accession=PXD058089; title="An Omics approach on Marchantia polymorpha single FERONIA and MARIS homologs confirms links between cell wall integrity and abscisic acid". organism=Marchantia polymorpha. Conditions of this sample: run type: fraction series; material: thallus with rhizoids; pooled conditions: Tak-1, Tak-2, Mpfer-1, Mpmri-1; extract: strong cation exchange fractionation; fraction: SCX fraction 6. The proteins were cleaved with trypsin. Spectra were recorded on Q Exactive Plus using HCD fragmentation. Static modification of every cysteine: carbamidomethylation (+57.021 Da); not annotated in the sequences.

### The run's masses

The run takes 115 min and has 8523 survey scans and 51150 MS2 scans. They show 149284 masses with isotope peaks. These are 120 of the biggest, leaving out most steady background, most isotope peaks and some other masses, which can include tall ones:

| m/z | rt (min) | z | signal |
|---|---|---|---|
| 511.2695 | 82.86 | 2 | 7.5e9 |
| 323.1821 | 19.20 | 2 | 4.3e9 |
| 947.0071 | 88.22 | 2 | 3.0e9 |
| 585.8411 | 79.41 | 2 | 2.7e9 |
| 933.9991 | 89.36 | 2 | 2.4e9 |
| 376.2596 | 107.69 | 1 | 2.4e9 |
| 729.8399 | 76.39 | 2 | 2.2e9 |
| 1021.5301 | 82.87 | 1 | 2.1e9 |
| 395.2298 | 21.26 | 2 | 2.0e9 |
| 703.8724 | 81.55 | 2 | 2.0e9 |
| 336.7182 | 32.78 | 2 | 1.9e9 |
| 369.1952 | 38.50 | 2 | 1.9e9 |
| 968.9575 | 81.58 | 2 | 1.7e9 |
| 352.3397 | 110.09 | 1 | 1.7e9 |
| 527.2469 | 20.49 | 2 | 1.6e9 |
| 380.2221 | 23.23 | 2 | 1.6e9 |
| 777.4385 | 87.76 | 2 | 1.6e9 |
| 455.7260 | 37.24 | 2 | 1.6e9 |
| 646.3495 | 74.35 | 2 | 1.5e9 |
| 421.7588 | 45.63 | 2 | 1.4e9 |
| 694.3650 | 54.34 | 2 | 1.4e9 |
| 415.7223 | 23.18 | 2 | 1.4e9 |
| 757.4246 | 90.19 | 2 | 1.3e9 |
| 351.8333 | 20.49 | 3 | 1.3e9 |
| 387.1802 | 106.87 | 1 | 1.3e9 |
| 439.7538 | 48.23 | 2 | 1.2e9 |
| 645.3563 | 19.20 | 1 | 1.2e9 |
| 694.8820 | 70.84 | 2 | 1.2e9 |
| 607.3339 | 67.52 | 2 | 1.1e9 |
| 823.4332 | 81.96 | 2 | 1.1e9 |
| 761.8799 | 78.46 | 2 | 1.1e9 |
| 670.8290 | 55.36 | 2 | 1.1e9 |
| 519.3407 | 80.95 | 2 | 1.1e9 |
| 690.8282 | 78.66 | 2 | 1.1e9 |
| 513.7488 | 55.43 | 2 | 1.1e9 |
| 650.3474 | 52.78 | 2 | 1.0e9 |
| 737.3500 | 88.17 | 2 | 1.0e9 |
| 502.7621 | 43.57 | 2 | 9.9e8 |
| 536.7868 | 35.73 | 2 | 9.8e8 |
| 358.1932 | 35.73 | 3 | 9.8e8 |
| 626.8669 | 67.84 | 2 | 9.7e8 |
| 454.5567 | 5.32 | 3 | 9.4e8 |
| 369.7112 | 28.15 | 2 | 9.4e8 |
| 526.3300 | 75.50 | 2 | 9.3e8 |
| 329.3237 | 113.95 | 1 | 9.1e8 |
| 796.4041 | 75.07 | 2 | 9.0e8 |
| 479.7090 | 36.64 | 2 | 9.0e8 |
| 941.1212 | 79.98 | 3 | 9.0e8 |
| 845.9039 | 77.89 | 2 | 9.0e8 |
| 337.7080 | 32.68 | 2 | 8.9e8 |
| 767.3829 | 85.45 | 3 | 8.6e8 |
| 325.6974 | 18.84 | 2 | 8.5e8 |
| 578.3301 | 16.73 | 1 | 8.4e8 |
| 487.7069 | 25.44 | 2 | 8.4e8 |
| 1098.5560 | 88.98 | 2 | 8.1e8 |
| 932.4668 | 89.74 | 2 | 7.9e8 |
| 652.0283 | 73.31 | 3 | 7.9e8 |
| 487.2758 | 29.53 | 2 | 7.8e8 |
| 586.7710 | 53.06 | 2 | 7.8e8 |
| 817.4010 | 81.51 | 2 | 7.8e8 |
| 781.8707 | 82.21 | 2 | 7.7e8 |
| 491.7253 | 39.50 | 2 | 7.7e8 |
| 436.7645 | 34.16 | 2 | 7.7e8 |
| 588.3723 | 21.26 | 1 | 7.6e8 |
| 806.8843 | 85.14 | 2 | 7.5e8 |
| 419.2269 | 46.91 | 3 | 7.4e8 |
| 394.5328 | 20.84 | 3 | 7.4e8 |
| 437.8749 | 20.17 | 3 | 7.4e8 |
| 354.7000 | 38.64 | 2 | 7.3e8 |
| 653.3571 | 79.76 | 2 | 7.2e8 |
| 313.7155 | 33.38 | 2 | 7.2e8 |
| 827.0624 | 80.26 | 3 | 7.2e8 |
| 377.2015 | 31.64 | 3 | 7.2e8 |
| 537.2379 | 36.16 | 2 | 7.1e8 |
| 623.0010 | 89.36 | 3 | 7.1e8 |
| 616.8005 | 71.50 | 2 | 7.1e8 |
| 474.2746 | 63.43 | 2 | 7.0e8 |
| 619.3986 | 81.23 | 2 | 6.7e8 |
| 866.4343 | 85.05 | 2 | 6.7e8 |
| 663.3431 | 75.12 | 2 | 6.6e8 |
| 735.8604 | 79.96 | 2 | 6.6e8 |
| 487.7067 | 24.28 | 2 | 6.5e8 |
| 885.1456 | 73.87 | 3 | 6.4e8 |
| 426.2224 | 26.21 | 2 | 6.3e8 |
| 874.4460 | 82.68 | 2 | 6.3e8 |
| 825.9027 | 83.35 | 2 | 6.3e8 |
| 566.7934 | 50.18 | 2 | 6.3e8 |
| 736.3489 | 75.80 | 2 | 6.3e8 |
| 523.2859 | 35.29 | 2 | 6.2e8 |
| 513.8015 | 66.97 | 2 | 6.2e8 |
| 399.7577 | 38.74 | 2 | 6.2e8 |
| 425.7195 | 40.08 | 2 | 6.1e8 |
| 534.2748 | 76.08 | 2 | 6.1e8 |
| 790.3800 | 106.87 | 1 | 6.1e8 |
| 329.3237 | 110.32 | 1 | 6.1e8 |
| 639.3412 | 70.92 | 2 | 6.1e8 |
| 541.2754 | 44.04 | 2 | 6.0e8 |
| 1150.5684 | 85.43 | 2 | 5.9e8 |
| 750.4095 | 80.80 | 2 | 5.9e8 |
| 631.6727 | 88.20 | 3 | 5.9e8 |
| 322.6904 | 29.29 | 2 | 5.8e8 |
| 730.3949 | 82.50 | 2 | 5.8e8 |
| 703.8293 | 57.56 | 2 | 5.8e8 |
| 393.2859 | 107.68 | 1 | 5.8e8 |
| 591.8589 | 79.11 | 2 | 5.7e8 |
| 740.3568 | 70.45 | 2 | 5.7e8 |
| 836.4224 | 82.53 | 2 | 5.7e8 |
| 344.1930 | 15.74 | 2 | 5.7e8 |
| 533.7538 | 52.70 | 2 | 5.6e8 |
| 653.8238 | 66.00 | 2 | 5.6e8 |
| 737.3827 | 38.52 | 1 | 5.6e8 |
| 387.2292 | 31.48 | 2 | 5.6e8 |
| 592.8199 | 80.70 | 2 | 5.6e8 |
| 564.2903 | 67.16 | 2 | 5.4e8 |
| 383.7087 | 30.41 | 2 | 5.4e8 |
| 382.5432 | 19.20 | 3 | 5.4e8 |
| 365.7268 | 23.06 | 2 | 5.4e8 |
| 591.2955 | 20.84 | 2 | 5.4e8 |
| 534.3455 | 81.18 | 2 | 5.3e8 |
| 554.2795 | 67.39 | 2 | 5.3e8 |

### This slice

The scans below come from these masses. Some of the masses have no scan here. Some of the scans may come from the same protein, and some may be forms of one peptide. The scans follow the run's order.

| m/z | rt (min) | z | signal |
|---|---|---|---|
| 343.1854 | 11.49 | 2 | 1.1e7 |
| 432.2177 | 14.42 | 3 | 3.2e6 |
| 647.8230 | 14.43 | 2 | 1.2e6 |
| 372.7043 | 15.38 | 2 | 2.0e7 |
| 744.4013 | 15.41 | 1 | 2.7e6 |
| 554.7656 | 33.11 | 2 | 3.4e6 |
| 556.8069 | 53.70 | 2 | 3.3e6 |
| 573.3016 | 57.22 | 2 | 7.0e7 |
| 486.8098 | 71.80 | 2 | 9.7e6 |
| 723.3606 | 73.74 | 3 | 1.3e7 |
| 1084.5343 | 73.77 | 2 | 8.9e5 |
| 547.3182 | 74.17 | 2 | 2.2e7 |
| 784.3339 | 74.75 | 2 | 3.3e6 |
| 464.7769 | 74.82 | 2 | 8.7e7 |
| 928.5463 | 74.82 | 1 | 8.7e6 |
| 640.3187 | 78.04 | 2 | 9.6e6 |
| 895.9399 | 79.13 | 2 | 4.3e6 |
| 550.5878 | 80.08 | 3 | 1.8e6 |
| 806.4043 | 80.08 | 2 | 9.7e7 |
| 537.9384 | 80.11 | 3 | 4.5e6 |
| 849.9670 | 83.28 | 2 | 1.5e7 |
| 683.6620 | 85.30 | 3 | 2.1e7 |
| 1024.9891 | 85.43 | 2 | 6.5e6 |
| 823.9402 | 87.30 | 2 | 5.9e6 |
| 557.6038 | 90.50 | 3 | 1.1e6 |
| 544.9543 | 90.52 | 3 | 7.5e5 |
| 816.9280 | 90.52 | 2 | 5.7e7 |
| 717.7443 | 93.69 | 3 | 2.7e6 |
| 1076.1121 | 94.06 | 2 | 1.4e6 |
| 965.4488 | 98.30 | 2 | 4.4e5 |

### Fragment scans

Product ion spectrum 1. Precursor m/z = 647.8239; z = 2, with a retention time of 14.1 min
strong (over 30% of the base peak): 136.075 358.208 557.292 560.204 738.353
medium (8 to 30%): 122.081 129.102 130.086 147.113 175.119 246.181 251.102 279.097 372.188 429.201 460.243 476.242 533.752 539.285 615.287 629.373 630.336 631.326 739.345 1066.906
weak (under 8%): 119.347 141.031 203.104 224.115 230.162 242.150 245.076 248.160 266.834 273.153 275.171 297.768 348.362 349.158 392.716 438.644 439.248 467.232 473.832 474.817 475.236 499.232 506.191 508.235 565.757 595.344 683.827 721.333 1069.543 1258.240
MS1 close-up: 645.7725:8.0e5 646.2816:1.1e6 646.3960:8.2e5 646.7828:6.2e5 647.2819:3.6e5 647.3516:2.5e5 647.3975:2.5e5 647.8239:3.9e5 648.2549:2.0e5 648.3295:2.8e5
Best candidate: NPARPSDPPSEK
Certainty: 90%
Not ruled out: nothing close
Protein: Lipoxygenase (AXG93_223s1240, A0A176W5H8)
Fragment assignments: 129.102 (y1-18); 130.086 (y1-17); 147.113 (y1); 439.248 (b4); 460.243 (y4); 533.752 (y10-17^2+); 539.285 (y5-18); 557.292 (y5); 565.757 (b11-18^2+); 721.333 (b7-17); 738.353 (b7)

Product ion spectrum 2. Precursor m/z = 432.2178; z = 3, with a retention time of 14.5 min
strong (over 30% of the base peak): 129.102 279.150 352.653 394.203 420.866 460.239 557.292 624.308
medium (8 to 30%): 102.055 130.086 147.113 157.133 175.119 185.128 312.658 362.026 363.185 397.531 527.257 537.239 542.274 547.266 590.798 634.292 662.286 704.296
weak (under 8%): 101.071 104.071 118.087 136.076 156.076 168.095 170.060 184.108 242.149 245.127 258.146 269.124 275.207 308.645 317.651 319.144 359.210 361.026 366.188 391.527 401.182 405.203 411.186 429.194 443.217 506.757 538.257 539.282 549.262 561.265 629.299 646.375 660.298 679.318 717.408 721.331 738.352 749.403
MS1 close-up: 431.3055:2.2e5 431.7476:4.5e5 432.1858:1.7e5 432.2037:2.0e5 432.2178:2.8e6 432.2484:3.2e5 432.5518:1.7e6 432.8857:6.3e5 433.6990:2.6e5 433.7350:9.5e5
Same neutral mass as scan 1, at another charge and at about the same time. The peaks in common include that scan's b7, y1, y4 and y5.
Best candidate: NPARPSDPPSEK
Certainty: 99%
Not ruled out: nothing close
Protein: Lipoxygenase (AXG93_223s1240, A0A176W5H8)
Fragment assignments: 102.055 (immonium E); 129.102 (y1-18); 130.086 (y1-17); 147.113 (y1); 184.108 (a2); 258.146 (y2-18); 279.150 (y5^2+); 363.185 (y3); 394.203 (y11^3+); 411.186 (PPSE internal); 443.217 (y4-17); 460.239 (y4); 506.757 (y9^2+); 539.282 (y5-18); 542.274 (y10^2+); 557.292 (y5); 590.798 (y11^2+); 624.308 (PARPSD internal); 721.331 (b7-17); 738.352 (b7)

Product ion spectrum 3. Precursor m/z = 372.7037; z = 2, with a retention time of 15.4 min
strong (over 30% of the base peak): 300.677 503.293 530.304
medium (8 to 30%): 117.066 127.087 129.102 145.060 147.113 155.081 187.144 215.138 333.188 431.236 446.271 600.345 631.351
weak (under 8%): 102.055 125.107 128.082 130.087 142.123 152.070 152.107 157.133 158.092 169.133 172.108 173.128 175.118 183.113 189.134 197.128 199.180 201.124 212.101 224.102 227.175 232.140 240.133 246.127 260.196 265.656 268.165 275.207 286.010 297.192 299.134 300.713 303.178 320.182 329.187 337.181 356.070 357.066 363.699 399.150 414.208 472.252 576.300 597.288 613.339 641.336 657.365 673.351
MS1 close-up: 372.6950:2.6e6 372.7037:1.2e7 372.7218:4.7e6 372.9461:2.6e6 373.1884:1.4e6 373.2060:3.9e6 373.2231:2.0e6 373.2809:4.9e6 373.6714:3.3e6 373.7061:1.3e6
Best candidate: SGPGLTGR
Certainty: 98%
Not ruled out: nothing close
Protein: Lipoxygenase (AXG93_223s1240, A0A176W5H8)
Fragment assignments: 117.066 (a2); 127.087 (GP-28 internal); 145.060 (b2); 155.081 (GP internal); 158.092 (y1-17); 175.118 (y1); 187.144 (LT-28 internal); 197.128 (LT-18 internal); 212.101 (GPG internal); 215.138 (LT internal); 224.102 (b3-18); 232.140 (y2); 268.165 (PGL internal); 299.134 (b4); 300.677 (y6^2+); 320.182 (y7-18^2+); 329.187 (y7^2+); 333.188 (y3); 363.699 (prec-18^2+); 446.271 (y4); 503.293 (y5); 600.345 (y6); 657.365 (y7)

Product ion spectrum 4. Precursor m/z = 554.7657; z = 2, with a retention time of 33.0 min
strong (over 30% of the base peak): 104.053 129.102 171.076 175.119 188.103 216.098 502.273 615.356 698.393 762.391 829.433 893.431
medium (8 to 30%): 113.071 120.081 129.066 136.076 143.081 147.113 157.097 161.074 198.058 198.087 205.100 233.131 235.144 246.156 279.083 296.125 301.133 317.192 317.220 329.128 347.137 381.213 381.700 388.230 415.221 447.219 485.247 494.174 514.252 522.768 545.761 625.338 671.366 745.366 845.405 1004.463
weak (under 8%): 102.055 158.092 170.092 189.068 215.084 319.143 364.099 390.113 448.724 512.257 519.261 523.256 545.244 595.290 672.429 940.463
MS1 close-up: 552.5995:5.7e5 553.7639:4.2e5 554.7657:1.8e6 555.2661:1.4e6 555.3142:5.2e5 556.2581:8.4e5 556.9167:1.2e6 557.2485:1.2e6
Best candidate: NTMM(ox)INAAAR
Certainty: 99%
Not ruled out: nothing close
Protein: Lipoxygenase (AXG93_223s1240, A0A176W5H8)
Fragment assignments: 104.053 (immonium M); 143.081 (AA internal); 158.092 (y1-17); 175.119 (y1); 188.103 (a2); 198.087 (b2-18); 216.098 (b2); 246.156 (y2); 279.083 (MM(ox) internal); 317.192 (y3); 319.143 (a3); 329.128 (b3-18); 347.137 (b3); 381.700 (y7^2+); 388.230 (y4); 415.221 (y8-64^2+); 447.219 (y8^2+); 485.247 (y5-17); 494.174 (b4); 502.273 (y5); 522.768 (prec-64^2+); 545.761 (prec-18^2+); 615.356 (y6); 698.393 (y7-64); 745.366 (y7-17); 762.391 (y7); 829.433 (y8-64); 893.431 (y8)

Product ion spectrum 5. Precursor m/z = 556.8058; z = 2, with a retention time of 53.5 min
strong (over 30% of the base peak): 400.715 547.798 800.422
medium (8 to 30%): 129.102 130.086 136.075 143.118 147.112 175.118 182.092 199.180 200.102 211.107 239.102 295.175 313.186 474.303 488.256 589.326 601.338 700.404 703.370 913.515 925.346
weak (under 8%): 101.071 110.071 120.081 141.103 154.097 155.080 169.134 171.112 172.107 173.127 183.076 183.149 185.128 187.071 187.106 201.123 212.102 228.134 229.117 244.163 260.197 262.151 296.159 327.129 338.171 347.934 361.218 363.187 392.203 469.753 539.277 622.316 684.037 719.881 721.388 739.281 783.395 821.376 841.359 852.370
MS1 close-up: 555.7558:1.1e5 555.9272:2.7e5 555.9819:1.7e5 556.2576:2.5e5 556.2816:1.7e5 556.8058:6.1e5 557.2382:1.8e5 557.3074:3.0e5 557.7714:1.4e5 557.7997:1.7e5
Best candidate: QALPNDLVSR
Certainty: 99%
Not ruled out: nothing close
Protein: Lipoxygenase (AXG93_223s1240, A0A176W5H8)
Fragment assignments: 101.071 (a1); 172.107 (a2); 175.118 (y1); 182.092 (b2-18); 183.076 (b2-17); 185.128 (AL internal); 187.106 (VS internal); 200.102 (b2); 201.123 (DL-28 internal); 212.102 (PN internal); 229.117 (DL internal); 262.151 (y2); 296.159 (b3-17); 313.186 (b3); 327.129 (PND internal); 361.218 (y3); 392.203 (y7-17^2+); 400.715 (y7^2+); 474.303 (y4); 539.277 (PNDLV internal); 547.798 (prec-18^2+); 589.326 (y5); 703.370 (y6); 783.395 (y7-17); 800.422 (y7); 913.515 (y8)

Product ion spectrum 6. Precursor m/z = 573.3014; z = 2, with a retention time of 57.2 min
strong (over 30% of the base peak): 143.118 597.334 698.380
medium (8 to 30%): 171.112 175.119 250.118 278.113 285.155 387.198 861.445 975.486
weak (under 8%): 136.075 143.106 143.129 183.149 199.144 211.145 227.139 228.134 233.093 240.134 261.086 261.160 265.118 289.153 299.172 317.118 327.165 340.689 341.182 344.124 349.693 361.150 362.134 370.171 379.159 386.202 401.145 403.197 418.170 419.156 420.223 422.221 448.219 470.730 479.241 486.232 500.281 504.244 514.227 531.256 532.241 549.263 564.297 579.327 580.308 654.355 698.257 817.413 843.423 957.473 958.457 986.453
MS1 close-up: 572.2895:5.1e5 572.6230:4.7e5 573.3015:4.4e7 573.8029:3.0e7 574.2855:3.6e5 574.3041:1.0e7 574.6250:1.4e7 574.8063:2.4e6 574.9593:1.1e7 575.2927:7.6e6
Best candidate: GINYTPLPDR
Certainty: 99%
Not ruled out: nothing close
Protein: Lipoxygenase (AXG93_223s1240, A0A176W5H8)
Fragment assignments: 136.075 (immonium Y); 143.118 (a2); 171.112 (b2); 175.119 (y1); 183.149 (PL-28 internal); 211.145 (PL internal); 228.134 (IN internal); 250.118 (NY-28 internal); 265.118 (YT internal); 278.113 (NY internal); 285.155 (b3); 299.172 (y5^2+); 340.689 (y6-18^2+); 341.182 (y6-17^2+); 349.693 (y6^2+); 361.150 (NYT-18 internal); 370.171 (y3-17); 379.159 (NYT internal); 387.198 (y3); 420.223 (a4); 422.221 (y7-18^2+); 448.219 (b4); 479.241 (y8-18^2+); 500.281 (y4); 531.256 (b5-18); 532.241 (b5-17); 549.263 (b5); 564.297 (prec-18^2+); 579.327 (y5-18); 580.308 (y5-17); 597.334 (y5); 698.380 (y6); 861.445 (y7); 957.473 (y8-18); 958.457 (y8-17); 975.486 (y8)

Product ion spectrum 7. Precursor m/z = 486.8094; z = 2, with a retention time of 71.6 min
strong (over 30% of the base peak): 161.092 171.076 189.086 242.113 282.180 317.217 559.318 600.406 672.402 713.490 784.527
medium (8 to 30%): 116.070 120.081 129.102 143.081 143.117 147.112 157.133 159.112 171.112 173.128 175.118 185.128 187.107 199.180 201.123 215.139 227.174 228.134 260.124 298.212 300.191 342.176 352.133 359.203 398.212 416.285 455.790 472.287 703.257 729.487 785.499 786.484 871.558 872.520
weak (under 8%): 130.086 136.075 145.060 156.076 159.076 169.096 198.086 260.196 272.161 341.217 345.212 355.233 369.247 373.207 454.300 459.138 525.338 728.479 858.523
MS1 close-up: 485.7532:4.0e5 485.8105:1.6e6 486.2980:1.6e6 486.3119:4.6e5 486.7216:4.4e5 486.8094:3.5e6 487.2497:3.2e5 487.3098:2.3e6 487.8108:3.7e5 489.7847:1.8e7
Best candidate: TSALLAVGLK
Certainty: 99%
Not ruled out: nothing close
Protein: a variant or close relative of Lipoxygenase (AXG93_223s1240, A0A176W5H8)
Fragment assignments: 129.102 (y1-18); 130.086 (y1-17); 143.117 (AV-28 internal); 147.112 (y1); 157.133 (AL-28 internal); 159.076 (SA internal); 161.092 (a2); 171.076 (b2-18); 171.112 (AV internal); 185.128 (AL internal); 189.086 (b2); 199.180 (LL-28 internal); 227.174 (LL internal); 228.134 (AVG internal); 242.113 (b3-18); 260.124 (b3); 260.196 (y2); 272.161 (SAL internal); 298.212 (ALL internal); 300.191 (y3-17); 317.217 (y3); 341.217 (LAVG internal); 345.212 (a4); 369.247 (ALLA internal); 373.207 (b4); 416.285 (y4); 600.406 (y6); 713.490 (y7); 784.527 (y8); 871.558 (y9)

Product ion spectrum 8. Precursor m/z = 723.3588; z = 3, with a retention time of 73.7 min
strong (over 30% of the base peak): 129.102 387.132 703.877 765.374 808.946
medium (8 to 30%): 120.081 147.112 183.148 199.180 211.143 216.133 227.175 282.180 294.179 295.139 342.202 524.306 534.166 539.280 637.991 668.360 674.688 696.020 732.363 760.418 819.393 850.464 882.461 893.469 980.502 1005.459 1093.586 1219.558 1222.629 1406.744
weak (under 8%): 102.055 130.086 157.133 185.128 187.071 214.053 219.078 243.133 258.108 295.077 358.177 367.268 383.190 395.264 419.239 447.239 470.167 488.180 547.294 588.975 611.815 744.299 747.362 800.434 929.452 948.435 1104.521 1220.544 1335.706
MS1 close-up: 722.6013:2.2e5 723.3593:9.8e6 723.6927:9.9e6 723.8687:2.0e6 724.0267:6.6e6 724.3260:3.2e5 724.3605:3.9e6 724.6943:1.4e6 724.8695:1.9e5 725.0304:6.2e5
Best candidate: EGAM(ox)M(ox)PIAIELSKPEGSTFK
Certainty: 99%
Not ruled out: nothing close
Protein: Lipoxygenase (AXG93_223s1240, A0A176W5H8)
Fragment assignments: 102.055 (a1); 120.081 (immonium F); 129.102 (y1-18); 130.086 (y1-17); 147.112 (y1); 157.133 (IA-28 internal); 183.148 (PI-28 internal); 185.128 (IA internal); 187.071 (b2); 211.143 (PI internal); 216.133 (SK internal); 219.078 (AM(ox) internal); 243.133 (IE internal); 258.108 (b3); 282.180 (PIA internal); 294.179 (y2); 295.077 (M(ox)M(ox) internal); 358.177 (M(ox)PI internal); 383.190 (y7^2+); 387.132 (b4-18); 395.264 (PIAI internal); 447.239 (y8^2+); 488.180 (b5-64); 524.306 (PIAIE internal); 534.166 (b5-18); 539.280 (y5); 547.294 (y10^2+); 611.815 (y11^2+); 668.360 (y12^2+); 703.877 (y13^2+); 744.299 (b7-18); 747.362 (y7-18); 760.418 (y14^2+); 765.374 (y7); 800.434 (y15-17^2+); 808.946 (y15^2+); 850.464 (y16-64^2+); 882.461 (y16^2+); 893.469 (y8); 980.502 (y9); 1093.586 (y10); 1222.629 (y11); 1335.706 (y12); 1406.744 (y13)

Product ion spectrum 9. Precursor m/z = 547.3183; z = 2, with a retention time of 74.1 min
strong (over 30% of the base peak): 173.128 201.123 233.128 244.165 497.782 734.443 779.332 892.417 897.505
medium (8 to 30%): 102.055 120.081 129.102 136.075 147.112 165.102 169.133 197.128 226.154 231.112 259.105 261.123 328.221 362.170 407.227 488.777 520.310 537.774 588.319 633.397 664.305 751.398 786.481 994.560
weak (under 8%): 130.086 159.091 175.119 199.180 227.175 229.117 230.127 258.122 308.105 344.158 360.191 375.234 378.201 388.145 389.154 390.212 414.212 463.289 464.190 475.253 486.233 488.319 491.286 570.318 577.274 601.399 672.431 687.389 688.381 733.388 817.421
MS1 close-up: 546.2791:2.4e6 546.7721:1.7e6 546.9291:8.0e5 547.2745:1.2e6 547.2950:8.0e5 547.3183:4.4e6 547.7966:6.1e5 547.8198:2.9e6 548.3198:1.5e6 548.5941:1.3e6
Best candidate: VPYTLLYPK
Certainty: 99%
Not ruled out: nothing close
Protein: Lipoxygenase (AXG93_223s1240, A0A176W5H8)
Fragment assignments: 129.102 (y1-18); 130.086 (y1-17); 136.075 (immonium Y); 147.112 (y1); 169.133 (a2); 197.128 (b2); 199.180 (LL-28 internal); 226.154 (y2-18); 227.175 (LL internal); 233.128 (PY-28 internal); 244.165 (y2); 261.123 (PY internal); 328.221 (TLL internal); 344.158 (PYT-18 internal); 360.191 (b3); 362.170 (PYT internal); 378.201 (YTL internal); 407.227 (y3); 475.253 (PYTL internal); 488.777 (y8-18^2+); 491.286 (YTLL internal); 497.782 (y8^2+); 520.310 (y4); 633.397 (y5); 734.443 (y6); 751.398 (PYTLLY internal); 897.505 (y7); 994.560 (y8)

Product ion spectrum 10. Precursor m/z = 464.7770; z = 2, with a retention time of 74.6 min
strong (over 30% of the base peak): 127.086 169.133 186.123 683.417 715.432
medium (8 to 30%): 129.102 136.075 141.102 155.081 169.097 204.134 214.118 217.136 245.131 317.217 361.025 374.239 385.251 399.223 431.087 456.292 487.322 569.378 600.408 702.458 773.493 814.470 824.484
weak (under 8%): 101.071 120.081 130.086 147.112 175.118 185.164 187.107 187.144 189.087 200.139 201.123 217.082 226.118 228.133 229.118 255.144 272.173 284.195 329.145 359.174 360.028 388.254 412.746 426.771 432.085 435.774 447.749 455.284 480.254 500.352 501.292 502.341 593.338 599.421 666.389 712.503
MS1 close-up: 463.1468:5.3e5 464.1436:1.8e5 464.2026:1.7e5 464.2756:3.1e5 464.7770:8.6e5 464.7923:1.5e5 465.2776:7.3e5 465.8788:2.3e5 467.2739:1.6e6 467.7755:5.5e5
Best candidate: NVDLLGLGK
Certainty: 99%
Not ruled out: nothing close
Protein: Lipoxygenase (AXG93_223s1240, A0A176W5H8)
Fragment assignments: 129.102 (y1-18); 130.086 (y1-17); 147.112 (y1); 186.123 (a2); 187.107 (y2-17); 204.134 (y2); 214.118 (b2); 228.133 (GLG internal); 284.195 (LLG internal); 317.217 (y3); 329.145 (b3); 374.239 (y4); 399.223 (DLLG internal); 487.322 (y5); 600.408 (y6); 715.432 (y7)

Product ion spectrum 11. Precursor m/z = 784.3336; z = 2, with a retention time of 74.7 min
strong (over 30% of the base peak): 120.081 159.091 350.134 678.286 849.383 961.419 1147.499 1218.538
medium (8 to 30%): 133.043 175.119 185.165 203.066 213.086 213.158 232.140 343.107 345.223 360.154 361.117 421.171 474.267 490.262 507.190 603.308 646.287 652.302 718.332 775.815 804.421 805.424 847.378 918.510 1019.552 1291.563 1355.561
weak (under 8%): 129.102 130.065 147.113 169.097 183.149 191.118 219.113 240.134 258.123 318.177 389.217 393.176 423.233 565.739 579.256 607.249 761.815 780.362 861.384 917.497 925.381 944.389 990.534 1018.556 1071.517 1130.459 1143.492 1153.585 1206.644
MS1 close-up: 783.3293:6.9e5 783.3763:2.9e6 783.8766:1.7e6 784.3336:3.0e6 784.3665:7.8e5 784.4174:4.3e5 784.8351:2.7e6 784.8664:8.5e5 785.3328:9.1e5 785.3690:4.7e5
Best candidate: SDFAWNEDEELGR
Certainty: 99%
Not ruled out: nothing close
Protein: Lipoxygenase (AXG93_223s1240, A0A176W5H8)
Fragment assignments: 120.081 (immonium F); 159.091 (immonium W); 175.119 (y1); 191.118 (FA-28 internal); 203.066 (b2); 219.113 (FA internal); 232.140 (y2); 258.123 (AW internal); 345.223 (y3); 350.134 (b3); 393.176 (a4); 421.171 (b4); 474.267 (y4); 565.739 (y9-17^2+); 579.256 (a5); 603.308 (y5); 607.249 (b5); 718.332 (y6); 775.815 (prec-17^2+); 847.378 (y7); 944.389 (y8-17); 961.419 (y8); 1147.499 (y9); 1218.538 (y10)
Likely interfering peptide: EACWTISNITAGNK (2+, m/z 782.88): 147.113 (y1); 318.177 (y3); 361.117 (b3); 490.262 (y5); 804.421 (y8); 917.497 (y9); 1018.556 (y10)

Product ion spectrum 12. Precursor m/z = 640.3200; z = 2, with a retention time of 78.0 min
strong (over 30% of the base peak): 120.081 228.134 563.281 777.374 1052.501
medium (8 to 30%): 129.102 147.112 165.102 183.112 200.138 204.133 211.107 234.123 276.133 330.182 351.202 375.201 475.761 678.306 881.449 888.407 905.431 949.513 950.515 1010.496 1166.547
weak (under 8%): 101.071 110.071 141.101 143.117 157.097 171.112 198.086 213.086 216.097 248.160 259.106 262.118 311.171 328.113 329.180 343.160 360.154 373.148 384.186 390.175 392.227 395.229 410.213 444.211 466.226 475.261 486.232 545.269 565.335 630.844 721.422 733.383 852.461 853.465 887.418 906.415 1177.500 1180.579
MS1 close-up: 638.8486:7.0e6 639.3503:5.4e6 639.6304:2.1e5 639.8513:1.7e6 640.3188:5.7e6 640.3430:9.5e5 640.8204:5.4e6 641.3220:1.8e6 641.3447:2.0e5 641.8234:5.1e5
Best candidate: INFQVDPDFGK
Certainty: 99%
Not ruled out: nothing close
Protein: Lipoxygenase (AXG93_223s1240, A0A176W5H8)
Fragment assignments: 101.071 (immonium Q); 120.081 (immonium F); 129.102 (y1-18); 147.112 (y1); 200.138 (a2); 204.133 (y2); 211.107 (b2-17); 213.086 (DP internal); 228.134 (b2); 234.123 (NF-28 internal); 262.118 (NF internal); 276.133 (FQ internal); 328.113 (DPD internal); 343.160 (QVD internal); 351.202 (y3); 360.154 (PDF internal); 375.201 (b3); 390.175 (NFQ internal); 444.211 (y8-18^2+); 466.226 (y4); 486.232 (b4-17); 545.269 (y5-18); 563.281 (y5); 678.306 (y6); 777.374 (y7); 887.418 (y8-18); 888.407 (y8-17); 905.431 (y8); 1052.501 (y9); 1166.547 (y10)

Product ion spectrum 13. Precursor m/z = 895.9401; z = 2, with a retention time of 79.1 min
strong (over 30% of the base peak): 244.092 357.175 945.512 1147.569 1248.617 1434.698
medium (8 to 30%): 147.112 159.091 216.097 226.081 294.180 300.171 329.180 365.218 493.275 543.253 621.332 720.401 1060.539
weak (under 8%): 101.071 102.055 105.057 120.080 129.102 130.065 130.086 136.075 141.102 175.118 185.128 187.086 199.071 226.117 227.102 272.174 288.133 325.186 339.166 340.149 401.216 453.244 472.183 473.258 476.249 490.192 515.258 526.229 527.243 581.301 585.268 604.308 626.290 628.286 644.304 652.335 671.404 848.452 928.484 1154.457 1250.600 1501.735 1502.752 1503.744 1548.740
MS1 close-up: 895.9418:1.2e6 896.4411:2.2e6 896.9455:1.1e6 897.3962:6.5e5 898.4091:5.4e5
Best candidate: NELWTSDPQVQQAFK
Certainty: 99%
Not ruled out: nothing close
Protein: Lipoxygenase (AXG93_223s1240, A0A176W5H8)
Fragment assignments: 101.071 (immonium Q); 102.055 (immonium E); 120.080 (immonium F); 129.102 (y1-18); 130.086 (y1-17); 147.112 (y1); 159.091 (immonium W); 216.097 (a2); 226.081 (b2-18); 226.117 (PQ internal); 244.092 (b2); 272.174 (LW-28 internal); 288.133 (WT internal); 294.180 (y2); 300.171 (LW internal); 325.186 (PQV internal); 329.180 (a3); 339.166 (b3-18); 340.149 (b3-17); 357.175 (b3); 365.218 (y3); 401.216 (LWT internal); 453.244 (PQVQ internal); 473.258 (y8^2+); 476.249 (y4-17); 490.192 (WTSD internal); 493.275 (y4); 515.258 (a4); 526.229 (b4-17); 543.253 (b4); 581.301 (PQVQQ internal); 604.308 (y5-17); 621.332 (y5); 626.290 (b5-18); 644.304 (b5); 652.335 (PQVQQA internal); 720.401 (y6); 848.452 (y7); 928.484 (y8-17); 945.512 (y8); 1060.539 (y9); 1147.569 (y10); 1248.617 (y11); 1434.698 (y12)

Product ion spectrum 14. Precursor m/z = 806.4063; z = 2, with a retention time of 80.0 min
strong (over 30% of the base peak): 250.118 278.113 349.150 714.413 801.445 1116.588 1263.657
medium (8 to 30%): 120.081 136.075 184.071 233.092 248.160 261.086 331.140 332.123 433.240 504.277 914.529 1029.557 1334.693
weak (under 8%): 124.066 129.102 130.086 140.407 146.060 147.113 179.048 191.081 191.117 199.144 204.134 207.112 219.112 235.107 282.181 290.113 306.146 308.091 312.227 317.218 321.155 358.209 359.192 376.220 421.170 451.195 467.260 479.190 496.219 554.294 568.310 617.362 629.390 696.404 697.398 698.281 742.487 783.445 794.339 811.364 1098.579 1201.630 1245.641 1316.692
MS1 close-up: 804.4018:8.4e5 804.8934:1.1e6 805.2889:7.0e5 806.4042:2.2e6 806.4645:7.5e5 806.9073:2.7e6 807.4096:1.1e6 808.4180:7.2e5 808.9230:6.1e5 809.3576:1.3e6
Best candidate: NYAFSDISPLAGQTK
Certainty: 50%
Not ruled out: NYAFSDLSPLAGQTK 50%
Protein: a variant or close relative of Lipoxygenase (AXG93_223s1240, A0A176W5H8)
Fragment assignments, taking the likeliest candidate: 120.081 (immonium F); 129.102 (y1-18); 130.086 (y1-17); 136.075 (immonium Y); 147.113 (y1); 191.117 (AF-28 internal); 207.112 (YA-28 internal); 219.112 (AF internal); 235.107 (YA internal); 248.160 (y2); 250.118 (a2); 261.086 (b2-17); 278.113 (b2); 282.181 (PLA internal); 306.146 (AFS internal); 321.155 (a3); 331.140 (b3-18); 332.123 (b3-17); 349.150 (b3); 358.209 (y3-18); 359.192 (y3-17); 376.220 (y3); 421.170 (AFSD internal); 433.240 (y4); 467.260 (PLAGQ internal); 479.190 (b4-17); 496.219 (b4); 504.277 (y5); 568.310 (PLAGQT internal); 617.362 (y6); 696.404 (y7-18); 698.281 (b6); 714.413 (y7); 794.339 (b7-17); 801.445 (y8); 811.364 (b7); 914.529 (y9); 1029.557 (y10); 1098.579 (y11-18); 1116.588 (y11); 1245.641 (y12-18); 1263.657 (y12); 1316.692 (y13-18); 1334.693 (y13)

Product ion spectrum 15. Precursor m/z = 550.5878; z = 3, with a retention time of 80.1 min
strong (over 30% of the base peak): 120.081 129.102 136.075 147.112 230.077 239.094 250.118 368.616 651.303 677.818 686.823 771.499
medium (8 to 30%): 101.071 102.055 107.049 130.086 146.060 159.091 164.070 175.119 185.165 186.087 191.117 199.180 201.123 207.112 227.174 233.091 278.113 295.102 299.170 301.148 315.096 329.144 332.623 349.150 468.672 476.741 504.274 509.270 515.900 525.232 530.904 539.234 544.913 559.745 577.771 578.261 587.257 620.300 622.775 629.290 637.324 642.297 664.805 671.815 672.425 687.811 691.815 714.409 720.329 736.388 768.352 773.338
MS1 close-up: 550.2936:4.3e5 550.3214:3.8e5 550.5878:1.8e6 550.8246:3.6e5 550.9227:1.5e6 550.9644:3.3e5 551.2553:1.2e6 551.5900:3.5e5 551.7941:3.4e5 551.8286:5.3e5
Best candidate: NYAFSDISPLAGQTK plus a calcium ion in place of two protons (+37.947 Da), site not determined
Certainty: 45%
Not ruled out: NYAFSDLSPLAGQTK + a calcium ion in place of two protons (+37.947 Da) (site open) 45%
Protein: a variant or close relative of Lipoxygenase (AXG93_223s1240, A0A176W5H8)
Fragment assignments, taking the likeliest candidate: 101.071 (immonium Q); 120.081 (immonium F); 129.102 (y1-18); 130.086 (y1-17); 136.075 (immonium Y); 147.112 (y1); 186.087 (GQ internal); 201.123 (IS internal); 250.118 (a2); 278.113 (b2); 349.150 (b3); 504.274 (y5); 544.913 (prec-17^3+); 577.771 (y11^2+); 642.297 (y12-18^2+); 651.303 (y12^2+); 677.818 (y13-18^2+); 686.823 (y13^2+); 714.409 (y7); 768.352 (y14^2+)

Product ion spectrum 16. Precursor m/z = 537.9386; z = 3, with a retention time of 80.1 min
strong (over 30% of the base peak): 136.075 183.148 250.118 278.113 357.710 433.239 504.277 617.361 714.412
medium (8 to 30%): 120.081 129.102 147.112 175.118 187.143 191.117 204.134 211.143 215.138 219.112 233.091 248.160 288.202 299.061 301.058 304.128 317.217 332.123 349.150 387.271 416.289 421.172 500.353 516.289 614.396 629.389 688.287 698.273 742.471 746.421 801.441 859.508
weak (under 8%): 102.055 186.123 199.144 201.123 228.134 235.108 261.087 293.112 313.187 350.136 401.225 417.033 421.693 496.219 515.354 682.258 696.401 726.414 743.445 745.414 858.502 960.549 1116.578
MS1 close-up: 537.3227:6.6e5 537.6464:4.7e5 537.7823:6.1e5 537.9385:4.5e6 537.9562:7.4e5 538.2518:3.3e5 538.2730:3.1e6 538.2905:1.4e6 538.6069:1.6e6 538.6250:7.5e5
Best candidate: NYAFSDISPLAGQTK
Certainty: 50%
Not ruled out: NYAFSDLSPLAGQTK 50%
Protein: a variant or close relative of Lipoxygenase (AXG93_223s1240, A0A176W5H8)
Fragment assignments, taking the likeliest candidate: 120.081 (immonium F); 129.102 (y1-18); 136.075 (immonium Y); 147.112 (y1); 183.148 (PL-28 internal); 191.117 (AF-28 internal); 201.123 (IS internal); 211.143 (PL internal); 219.112 (AF internal); 235.108 (YA internal); 248.160 (y2); 250.118 (a2); 261.087 (b2-17); 278.113 (b2); 332.123 (b3-17); 349.150 (b3); 350.136 (FSD internal); 357.710 (y7^2+); 401.225 (y8^2+); 421.172 (AFSD internal); 433.239 (y4); 496.219 (b4); 504.277 (y5); 617.361 (y6); 696.401 (y7-18); 698.273 (b6); 714.412 (y7); 801.441 (y8); 1116.578 (y11)

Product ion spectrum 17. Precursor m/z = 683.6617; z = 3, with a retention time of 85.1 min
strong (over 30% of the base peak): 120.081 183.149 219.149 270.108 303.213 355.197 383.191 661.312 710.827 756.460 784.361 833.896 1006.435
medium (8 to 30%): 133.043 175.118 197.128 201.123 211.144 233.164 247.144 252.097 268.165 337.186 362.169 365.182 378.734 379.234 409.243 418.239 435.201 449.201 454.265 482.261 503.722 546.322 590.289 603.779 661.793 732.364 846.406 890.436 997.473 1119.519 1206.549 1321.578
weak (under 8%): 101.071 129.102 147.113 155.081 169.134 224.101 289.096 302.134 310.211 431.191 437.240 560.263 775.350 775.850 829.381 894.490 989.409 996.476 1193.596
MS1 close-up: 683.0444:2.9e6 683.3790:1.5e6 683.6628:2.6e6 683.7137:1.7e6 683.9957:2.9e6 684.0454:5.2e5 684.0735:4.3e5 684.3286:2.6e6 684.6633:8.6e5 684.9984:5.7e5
Best candidate: DGPLVFVDSLCNAAGDDKR
Certainty: 99%
Not ruled out: nothing close
Protein: Lipoxygenase (AXG93_223s1240, A0A176W5H8)
Fragment assignments: 120.081 (immonium F); 133.043 (immonium C(cam)); 155.081 (GP internal); 175.118 (y1); 183.149 (PL-28 internal); 201.123 (SL internal); 211.144 (PL internal); 219.149 (VF-28 internal); 247.144 (VF internal); 252.097 (b3-18); 268.165 (GPL internal); 270.108 (b3); 302.134 (VDS internal); 303.213 (y2); 310.211 (PLV internal); 355.197 (a4); 362.169 (FVD internal); 365.182 (b4-18); 383.191 (b4); 418.239 (y3); 449.201 (FVDS internal); 454.265 (a5); 482.261 (b5); 503.722 (y9^2+); 560.263 (y10^2+); 590.289 (y5); 603.779 (y11^2+); 710.827 (y13^2+); 732.364 (y7); 775.350 (y14-18^2+); 775.850 (y14-17^2+); 784.361 (y14^2+); 829.381 (y8-17); 833.896 (y15^2+); 846.406 (y8); 890.436 (y16^2+); 989.409 (y9-17); 1006.435 (y9); 1119.519 (y10); 1206.549 (y11); 1321.578 (y12)

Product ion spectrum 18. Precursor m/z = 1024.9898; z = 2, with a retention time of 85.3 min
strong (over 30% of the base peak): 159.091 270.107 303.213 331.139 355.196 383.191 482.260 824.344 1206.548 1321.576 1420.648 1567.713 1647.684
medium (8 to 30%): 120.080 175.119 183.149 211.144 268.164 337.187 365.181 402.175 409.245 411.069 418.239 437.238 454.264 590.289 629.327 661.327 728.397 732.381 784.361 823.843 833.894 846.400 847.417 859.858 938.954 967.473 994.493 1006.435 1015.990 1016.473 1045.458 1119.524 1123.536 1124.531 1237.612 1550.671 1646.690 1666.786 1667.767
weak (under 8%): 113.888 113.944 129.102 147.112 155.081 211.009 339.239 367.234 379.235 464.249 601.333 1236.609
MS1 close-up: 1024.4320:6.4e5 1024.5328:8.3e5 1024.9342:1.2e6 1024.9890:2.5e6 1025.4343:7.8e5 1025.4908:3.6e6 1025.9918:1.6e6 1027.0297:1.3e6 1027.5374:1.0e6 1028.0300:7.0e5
The same neutral mass as scan 17, in a different charge state and at about the same time. Recurring here: scan 17's y5, y8, y9, y10, y11, y12, y14^2+ and y15^2+.
Best candidate: DGPLVFVDSLCNAAGDDKR
Certainty: 99%
Not ruled out: nothing close
Protein: Lipoxygenase (AXG93_223s1240, A0A176W5H8)
Fragment assignments: 120.080 (immonium F); 155.081 (GP internal); 175.119 (y1); 183.149 (PL-28 internal); 211.144 (PL internal); 268.164 (GPL internal); 270.107 (b3); 303.213 (y2); 355.196 (a4); 365.181 (b4-18); 367.234 (GPLV internal); 383.191 (b4); 418.239 (y3); 454.264 (a5); 464.249 (b5-18); 482.260 (b5); 590.289 (y5); 601.333 (a6); 629.327 (b6); 661.327 (y6); 728.397 (b7); 784.361 (y14^2+); 833.894 (y15^2+); 846.400 (y8); 938.954 (y17^2+); 967.473 (y18^2+); 1006.435 (y9); 1015.990 (prec-18^2+); 1016.473 (prec-17^2+); 1119.524 (y10); 1206.548 (y11); 1321.576 (y12); 1420.648 (y13); 1567.713 (y14); 1666.786 (y15)

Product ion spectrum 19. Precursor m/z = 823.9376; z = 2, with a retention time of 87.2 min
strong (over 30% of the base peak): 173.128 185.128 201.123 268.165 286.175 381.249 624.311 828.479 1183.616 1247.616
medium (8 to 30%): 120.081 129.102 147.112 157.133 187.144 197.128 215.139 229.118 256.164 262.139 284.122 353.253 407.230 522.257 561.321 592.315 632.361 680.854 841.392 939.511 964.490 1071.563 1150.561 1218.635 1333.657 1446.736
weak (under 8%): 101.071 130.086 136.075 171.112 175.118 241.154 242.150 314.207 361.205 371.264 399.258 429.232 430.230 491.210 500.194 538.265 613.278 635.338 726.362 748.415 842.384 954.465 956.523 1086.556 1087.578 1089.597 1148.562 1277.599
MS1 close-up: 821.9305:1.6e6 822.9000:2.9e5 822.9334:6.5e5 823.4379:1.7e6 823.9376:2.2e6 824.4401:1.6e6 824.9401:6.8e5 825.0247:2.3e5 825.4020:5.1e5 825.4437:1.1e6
Best candidate: TVLDFDQPVASLVDK
Certainty: 99%
Not ruled out: nothing close
Protein: a variant or close relative of Lipoxygenase (AXG93_223s1240, A0A176W5H8)
Fragment assignments: 101.071 (immonium Q); 120.081 (immonium F); 129.102 (y1-18); 130.086 (y1-17); 147.112 (y1); 173.128 (a2); 201.123 (b2); 262.139 (y2); 268.165 (PVA internal); 314.207 (b3); 361.205 (y3); 429.232 (b4); 491.210 (LDFD internal); 561.321 (y5); 632.361 (y6); 828.479 (y8); 939.511 (y9-17); 1071.563 (y10); 1218.635 (y11); 1333.657 (y12); 1446.736 (y13)

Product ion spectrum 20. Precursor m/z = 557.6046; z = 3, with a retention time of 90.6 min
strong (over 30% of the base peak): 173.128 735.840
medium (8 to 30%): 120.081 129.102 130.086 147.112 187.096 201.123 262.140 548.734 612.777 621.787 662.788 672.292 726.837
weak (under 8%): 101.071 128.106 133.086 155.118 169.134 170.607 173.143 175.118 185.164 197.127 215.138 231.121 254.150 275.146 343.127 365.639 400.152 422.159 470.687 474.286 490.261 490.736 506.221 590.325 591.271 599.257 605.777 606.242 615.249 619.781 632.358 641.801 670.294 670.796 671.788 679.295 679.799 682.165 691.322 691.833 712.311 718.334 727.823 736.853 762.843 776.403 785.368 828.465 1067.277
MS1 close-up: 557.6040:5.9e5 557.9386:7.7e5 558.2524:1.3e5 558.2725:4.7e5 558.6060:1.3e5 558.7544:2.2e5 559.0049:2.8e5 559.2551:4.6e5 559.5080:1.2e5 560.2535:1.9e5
Best candidate: none found

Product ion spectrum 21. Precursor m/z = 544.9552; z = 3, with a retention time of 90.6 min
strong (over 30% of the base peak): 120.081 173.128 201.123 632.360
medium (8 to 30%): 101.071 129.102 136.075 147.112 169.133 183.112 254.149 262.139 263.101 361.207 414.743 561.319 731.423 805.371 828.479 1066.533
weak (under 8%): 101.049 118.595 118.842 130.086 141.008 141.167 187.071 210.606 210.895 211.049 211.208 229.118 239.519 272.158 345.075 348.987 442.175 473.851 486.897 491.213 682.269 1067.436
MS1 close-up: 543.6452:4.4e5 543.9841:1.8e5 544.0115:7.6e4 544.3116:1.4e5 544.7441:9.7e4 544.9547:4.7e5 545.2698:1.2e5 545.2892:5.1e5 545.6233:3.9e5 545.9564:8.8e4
Best candidate: TVLDFDNPVASLVDK
Certainty: 99%
Not ruled out: nothing close
Protein: Lipoxygenase (AXG93_223s1240, A0A176W5H8)
Fragment assignments: 120.081 (immonium F); 129.102 (y1-18); 130.086 (y1-17); 147.112 (y1); 173.128 (a2); 183.112 (b2-18); 201.123 (b2); 229.118 (LD internal); 262.139 (y2); 263.101 (DF internal); 272.158 (y5-18^2+); 361.207 (y3); 414.743 (y8^2+); 491.213 (LDFD internal); 561.319 (y5); 632.360 (y6); 731.423 (y7); 805.371 (b7); 828.479 (y8)

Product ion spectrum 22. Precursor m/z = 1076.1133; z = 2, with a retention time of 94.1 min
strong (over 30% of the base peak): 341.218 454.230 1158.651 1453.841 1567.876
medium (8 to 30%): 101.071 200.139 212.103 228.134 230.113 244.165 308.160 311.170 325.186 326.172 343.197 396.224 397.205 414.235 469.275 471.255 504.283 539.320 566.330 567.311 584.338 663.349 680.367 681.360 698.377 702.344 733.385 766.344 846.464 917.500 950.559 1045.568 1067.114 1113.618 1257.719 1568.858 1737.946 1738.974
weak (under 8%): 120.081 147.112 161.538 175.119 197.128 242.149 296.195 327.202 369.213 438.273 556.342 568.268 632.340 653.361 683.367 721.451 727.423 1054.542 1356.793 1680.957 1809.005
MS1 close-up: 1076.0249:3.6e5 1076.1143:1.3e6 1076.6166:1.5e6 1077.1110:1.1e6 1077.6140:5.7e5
Best candidate: QTLAGLNPVVIQALTQYPPK
Certainty: 99%
Not ruled out: nothing close
Protein: Lipoxygenase (AXG93_223s1240, A0A176W5H8)
Fragment assignments: 101.071 (a1); 147.112 (y1); 197.128 (PV internal); 200.139 (LN-28 internal); 212.103 (b2-18); 228.134 (LN internal); 230.113 (b2); 242.149 (IQ internal); 244.165 (y2); 296.195 (PVV internal); 311.170 (NPV internal); 325.186 (b3-18); 326.172 (b3-17); 341.218 (y3); 343.197 (b3); 396.224 (b4-18); 397.205 (b4-17); 414.235 (b4); 454.230 (b5-17); 471.255 (b5); 504.283 (y4); 556.342 (a6); 566.330 (b6-18); 567.311 (b6-17); 584.338 (b6); 632.340 (y5); 680.367 (b7-18); 681.360 (b7-17); 698.377 (b7); 727.423 (y13^2+); 733.385 (y6); 846.464 (y7); 917.500 (y8); 1045.568 (y9); 1067.114 (prec-18^2+); 1158.651 (y10); 1257.719 (y11); 1356.793 (y12); 1453.841 (y13); 1567.876 (y14); 1680.957 (y15); 1809.005 (y17)

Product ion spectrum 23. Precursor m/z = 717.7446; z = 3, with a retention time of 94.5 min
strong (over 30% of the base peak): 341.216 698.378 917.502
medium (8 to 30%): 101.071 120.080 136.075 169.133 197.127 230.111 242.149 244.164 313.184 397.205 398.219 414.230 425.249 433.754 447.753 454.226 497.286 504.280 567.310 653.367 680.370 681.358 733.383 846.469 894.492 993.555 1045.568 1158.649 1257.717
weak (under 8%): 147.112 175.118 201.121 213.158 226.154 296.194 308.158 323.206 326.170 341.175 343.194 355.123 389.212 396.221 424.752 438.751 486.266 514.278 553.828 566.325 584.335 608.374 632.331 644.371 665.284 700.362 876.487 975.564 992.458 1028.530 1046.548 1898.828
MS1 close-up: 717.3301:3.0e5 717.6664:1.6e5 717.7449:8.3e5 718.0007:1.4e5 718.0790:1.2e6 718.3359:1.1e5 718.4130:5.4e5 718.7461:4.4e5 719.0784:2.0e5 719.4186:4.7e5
The same neutral mass as scan 22, in a different charge state and at about the same time. Recurring here: that scan's y4, y5, y6, y7, y8, y9, y10 and y11.
Best candidate: QTLAGLNPVVIQALTQYPPK
Certainty: 99%
Not ruled out: nothing close
Protein: Lipoxygenase (AXG93_223s1240, A0A176W5H8)
Fragment assignments: 101.071 (a1); 136.075 (immonium Y); 147.112 (y1); 169.133 (PV-28 internal); 197.127 (PV internal); 213.158 (VI internal); 226.154 (y2-18); 230.111 (b2); 242.149 (IQ internal); 244.164 (y2); 296.194 (PVV internal); 308.158 (y5-17^2+); 313.184 (IQA internal); 323.206 (y3-18); 326.170 (b3-17); 341.216 (y3); 343.194 (b3); 396.221 (b4-18); 397.205 (b4-17); 414.230 (b4); 454.226 (b5-17); 486.266 (y4-18); 504.280 (y4); 514.278 (y9-18^2+); 566.325 (b6-18); 567.310 (b6-17); 584.335 (b6); 608.374 (PVVIQA internal); 632.331 (y5); 680.370 (b7-18); 681.358 (b7-17); 698.378 (b7); 733.383 (y6); 846.469 (y7); 876.487 (b9-18); 894.492 (b9); 917.502 (y8); 975.564 (b10-18); 993.555 (b10); 1028.530 (y9-17); 1045.568 (y9); 1158.649 (y10); 1257.717 (y11)

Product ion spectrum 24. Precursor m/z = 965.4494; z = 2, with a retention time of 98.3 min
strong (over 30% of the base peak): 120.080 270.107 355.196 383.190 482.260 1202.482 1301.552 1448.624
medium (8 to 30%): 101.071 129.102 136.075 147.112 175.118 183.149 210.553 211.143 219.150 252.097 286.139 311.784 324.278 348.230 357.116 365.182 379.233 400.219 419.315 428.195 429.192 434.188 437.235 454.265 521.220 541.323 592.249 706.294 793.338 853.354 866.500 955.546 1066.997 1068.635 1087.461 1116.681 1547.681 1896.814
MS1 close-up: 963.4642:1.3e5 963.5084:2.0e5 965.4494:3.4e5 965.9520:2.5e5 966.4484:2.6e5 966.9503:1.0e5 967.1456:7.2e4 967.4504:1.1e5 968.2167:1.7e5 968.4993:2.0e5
Best candidate: DGPLVFVDSFFNASGDDK
Certainty: 99%
Not ruled out: nothing close
Protein: a variant or close relative of Lipoxygenase (AXG93_223s1240, A0A176W5H8)
Fragment assignments: 120.080 (immonium F); 129.102 (y1-18); 147.112 (y1); 183.149 (PL-28 internal); 211.143 (PL internal); 252.097 (b3-18); 270.107 (b3); 355.196 (a4); 365.182 (b4-18); 383.190 (b4); 434.188 (y4); 454.265 (a5); 482.260 (b5); 521.220 (y5); 592.249 (y6); 706.294 (y7); 853.354 (y8); 1087.461 (y10); 1202.482 (y11); 1301.552 (y12); 1448.624 (y13); 1547.681 (y14)

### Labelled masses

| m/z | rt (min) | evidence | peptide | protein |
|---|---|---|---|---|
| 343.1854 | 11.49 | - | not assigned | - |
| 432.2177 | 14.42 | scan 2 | NPARPSDPPSEK | Lipoxygenase (A0A176W5H8) |
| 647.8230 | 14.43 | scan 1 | NPARPSDPPSEK | Lipoxygenase (A0A176W5H8) |
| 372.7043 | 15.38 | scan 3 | SGPGLTGR | Lipoxygenase (A0A176W5H8) |
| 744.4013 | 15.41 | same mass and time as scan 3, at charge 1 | SGPGLTGR | Lipoxygenase (A0A176W5H8) |
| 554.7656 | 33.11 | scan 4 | NTMM(ox)INAAAR | Lipoxygenase (A0A176W5H8) |
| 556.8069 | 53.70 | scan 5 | QALPNDLVSR | Lipoxygenase (A0A176W5H8) |
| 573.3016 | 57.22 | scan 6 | GINYTPLPDR | Lipoxygenase (A0A176W5H8) |
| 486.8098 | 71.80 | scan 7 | TSALLAVGLK | a variant or close relative of Lipoxygenase (A0A176W5H8) |
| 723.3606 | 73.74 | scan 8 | EGAM(ox)M(ox)PIAIELSKPEGSTFK | Lipoxygenase (A0A176W5H8) |
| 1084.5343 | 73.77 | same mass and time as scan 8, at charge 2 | EGAM(ox)M(ox)PIAIELSKPEGSTFK | Lipoxygenase (A0A176W5H8) |
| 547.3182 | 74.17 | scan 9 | VPYTLLYPK | Lipoxygenase (A0A176W5H8) |
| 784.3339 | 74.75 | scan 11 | SDFAWNEDEELGR | Lipoxygenase (A0A176W5H8) |
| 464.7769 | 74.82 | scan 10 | NVDLLGLGK | Lipoxygenase (A0A176W5H8) |
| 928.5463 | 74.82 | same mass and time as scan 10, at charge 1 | NVDLLGLGK | Lipoxygenase (A0A176W5H8) |
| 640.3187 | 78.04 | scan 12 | INFQVDPDFGK | Lipoxygenase (A0A176W5H8) |
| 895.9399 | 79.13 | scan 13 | NELWTSDPQVQQAFK | Lipoxygenase (A0A176W5H8) |
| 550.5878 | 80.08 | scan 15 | NYAFSDISPLAGQTK plus a calcium ion in place of two protons (+37.947 Da), site not determined (I or L uncertain) | a variant or close relative of Lipoxygenase (A0A176W5H8) |
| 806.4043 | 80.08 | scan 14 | NYAFSDISPLAGQTK (I or L uncertain) | a variant or close relative of Lipoxygenase (A0A176W5H8) |
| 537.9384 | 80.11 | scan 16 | NYAFSDISPLAGQTK (I or L uncertain) | a variant or close relative of Lipoxygenase (A0A176W5H8) |
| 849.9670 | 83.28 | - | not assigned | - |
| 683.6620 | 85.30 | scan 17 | DGPLVFVDSLCNAAGDDKR | Lipoxygenase (A0A176W5H8) |
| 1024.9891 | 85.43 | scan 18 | DGPLVFVDSLCNAAGDDKR | Lipoxygenase (A0A176W5H8) |
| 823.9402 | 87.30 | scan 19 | TVLDFDQPVASLVDK | a variant or close relative of Lipoxygenase (A0A176W5H8) |
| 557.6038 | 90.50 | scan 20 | not assigned | - |
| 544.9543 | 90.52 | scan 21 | TVLDFDNPVASLVDK | Lipoxygenase (A0A176W5H8) |
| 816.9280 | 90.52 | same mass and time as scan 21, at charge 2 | TVLDFDNPVASLVDK | Lipoxygenase (A0A176W5H8) |
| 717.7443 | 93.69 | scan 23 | QTLAGLNPVVIQALTQYPPK | Lipoxygenase (A0A176W5H8) |
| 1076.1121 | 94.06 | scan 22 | QTLAGLNPVVIQALTQYPPK | Lipoxygenase (A0A176W5H8) |
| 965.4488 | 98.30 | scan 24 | DGPLVFVDSFFNASGDDK | a variant or close relative of Lipoxygenase (A0A176W5H8) |

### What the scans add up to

- Scans 1, 2, 3, 4, 5, 6, 7, 8, 9, 10, 11, 12, 13, 14, 15, 16, 17, 18, 19, 21, 22, 23 and 24: 18 peptides of Lipoxygenase (AXG93_223s1240, A0A176W5H8) or of its close relatives.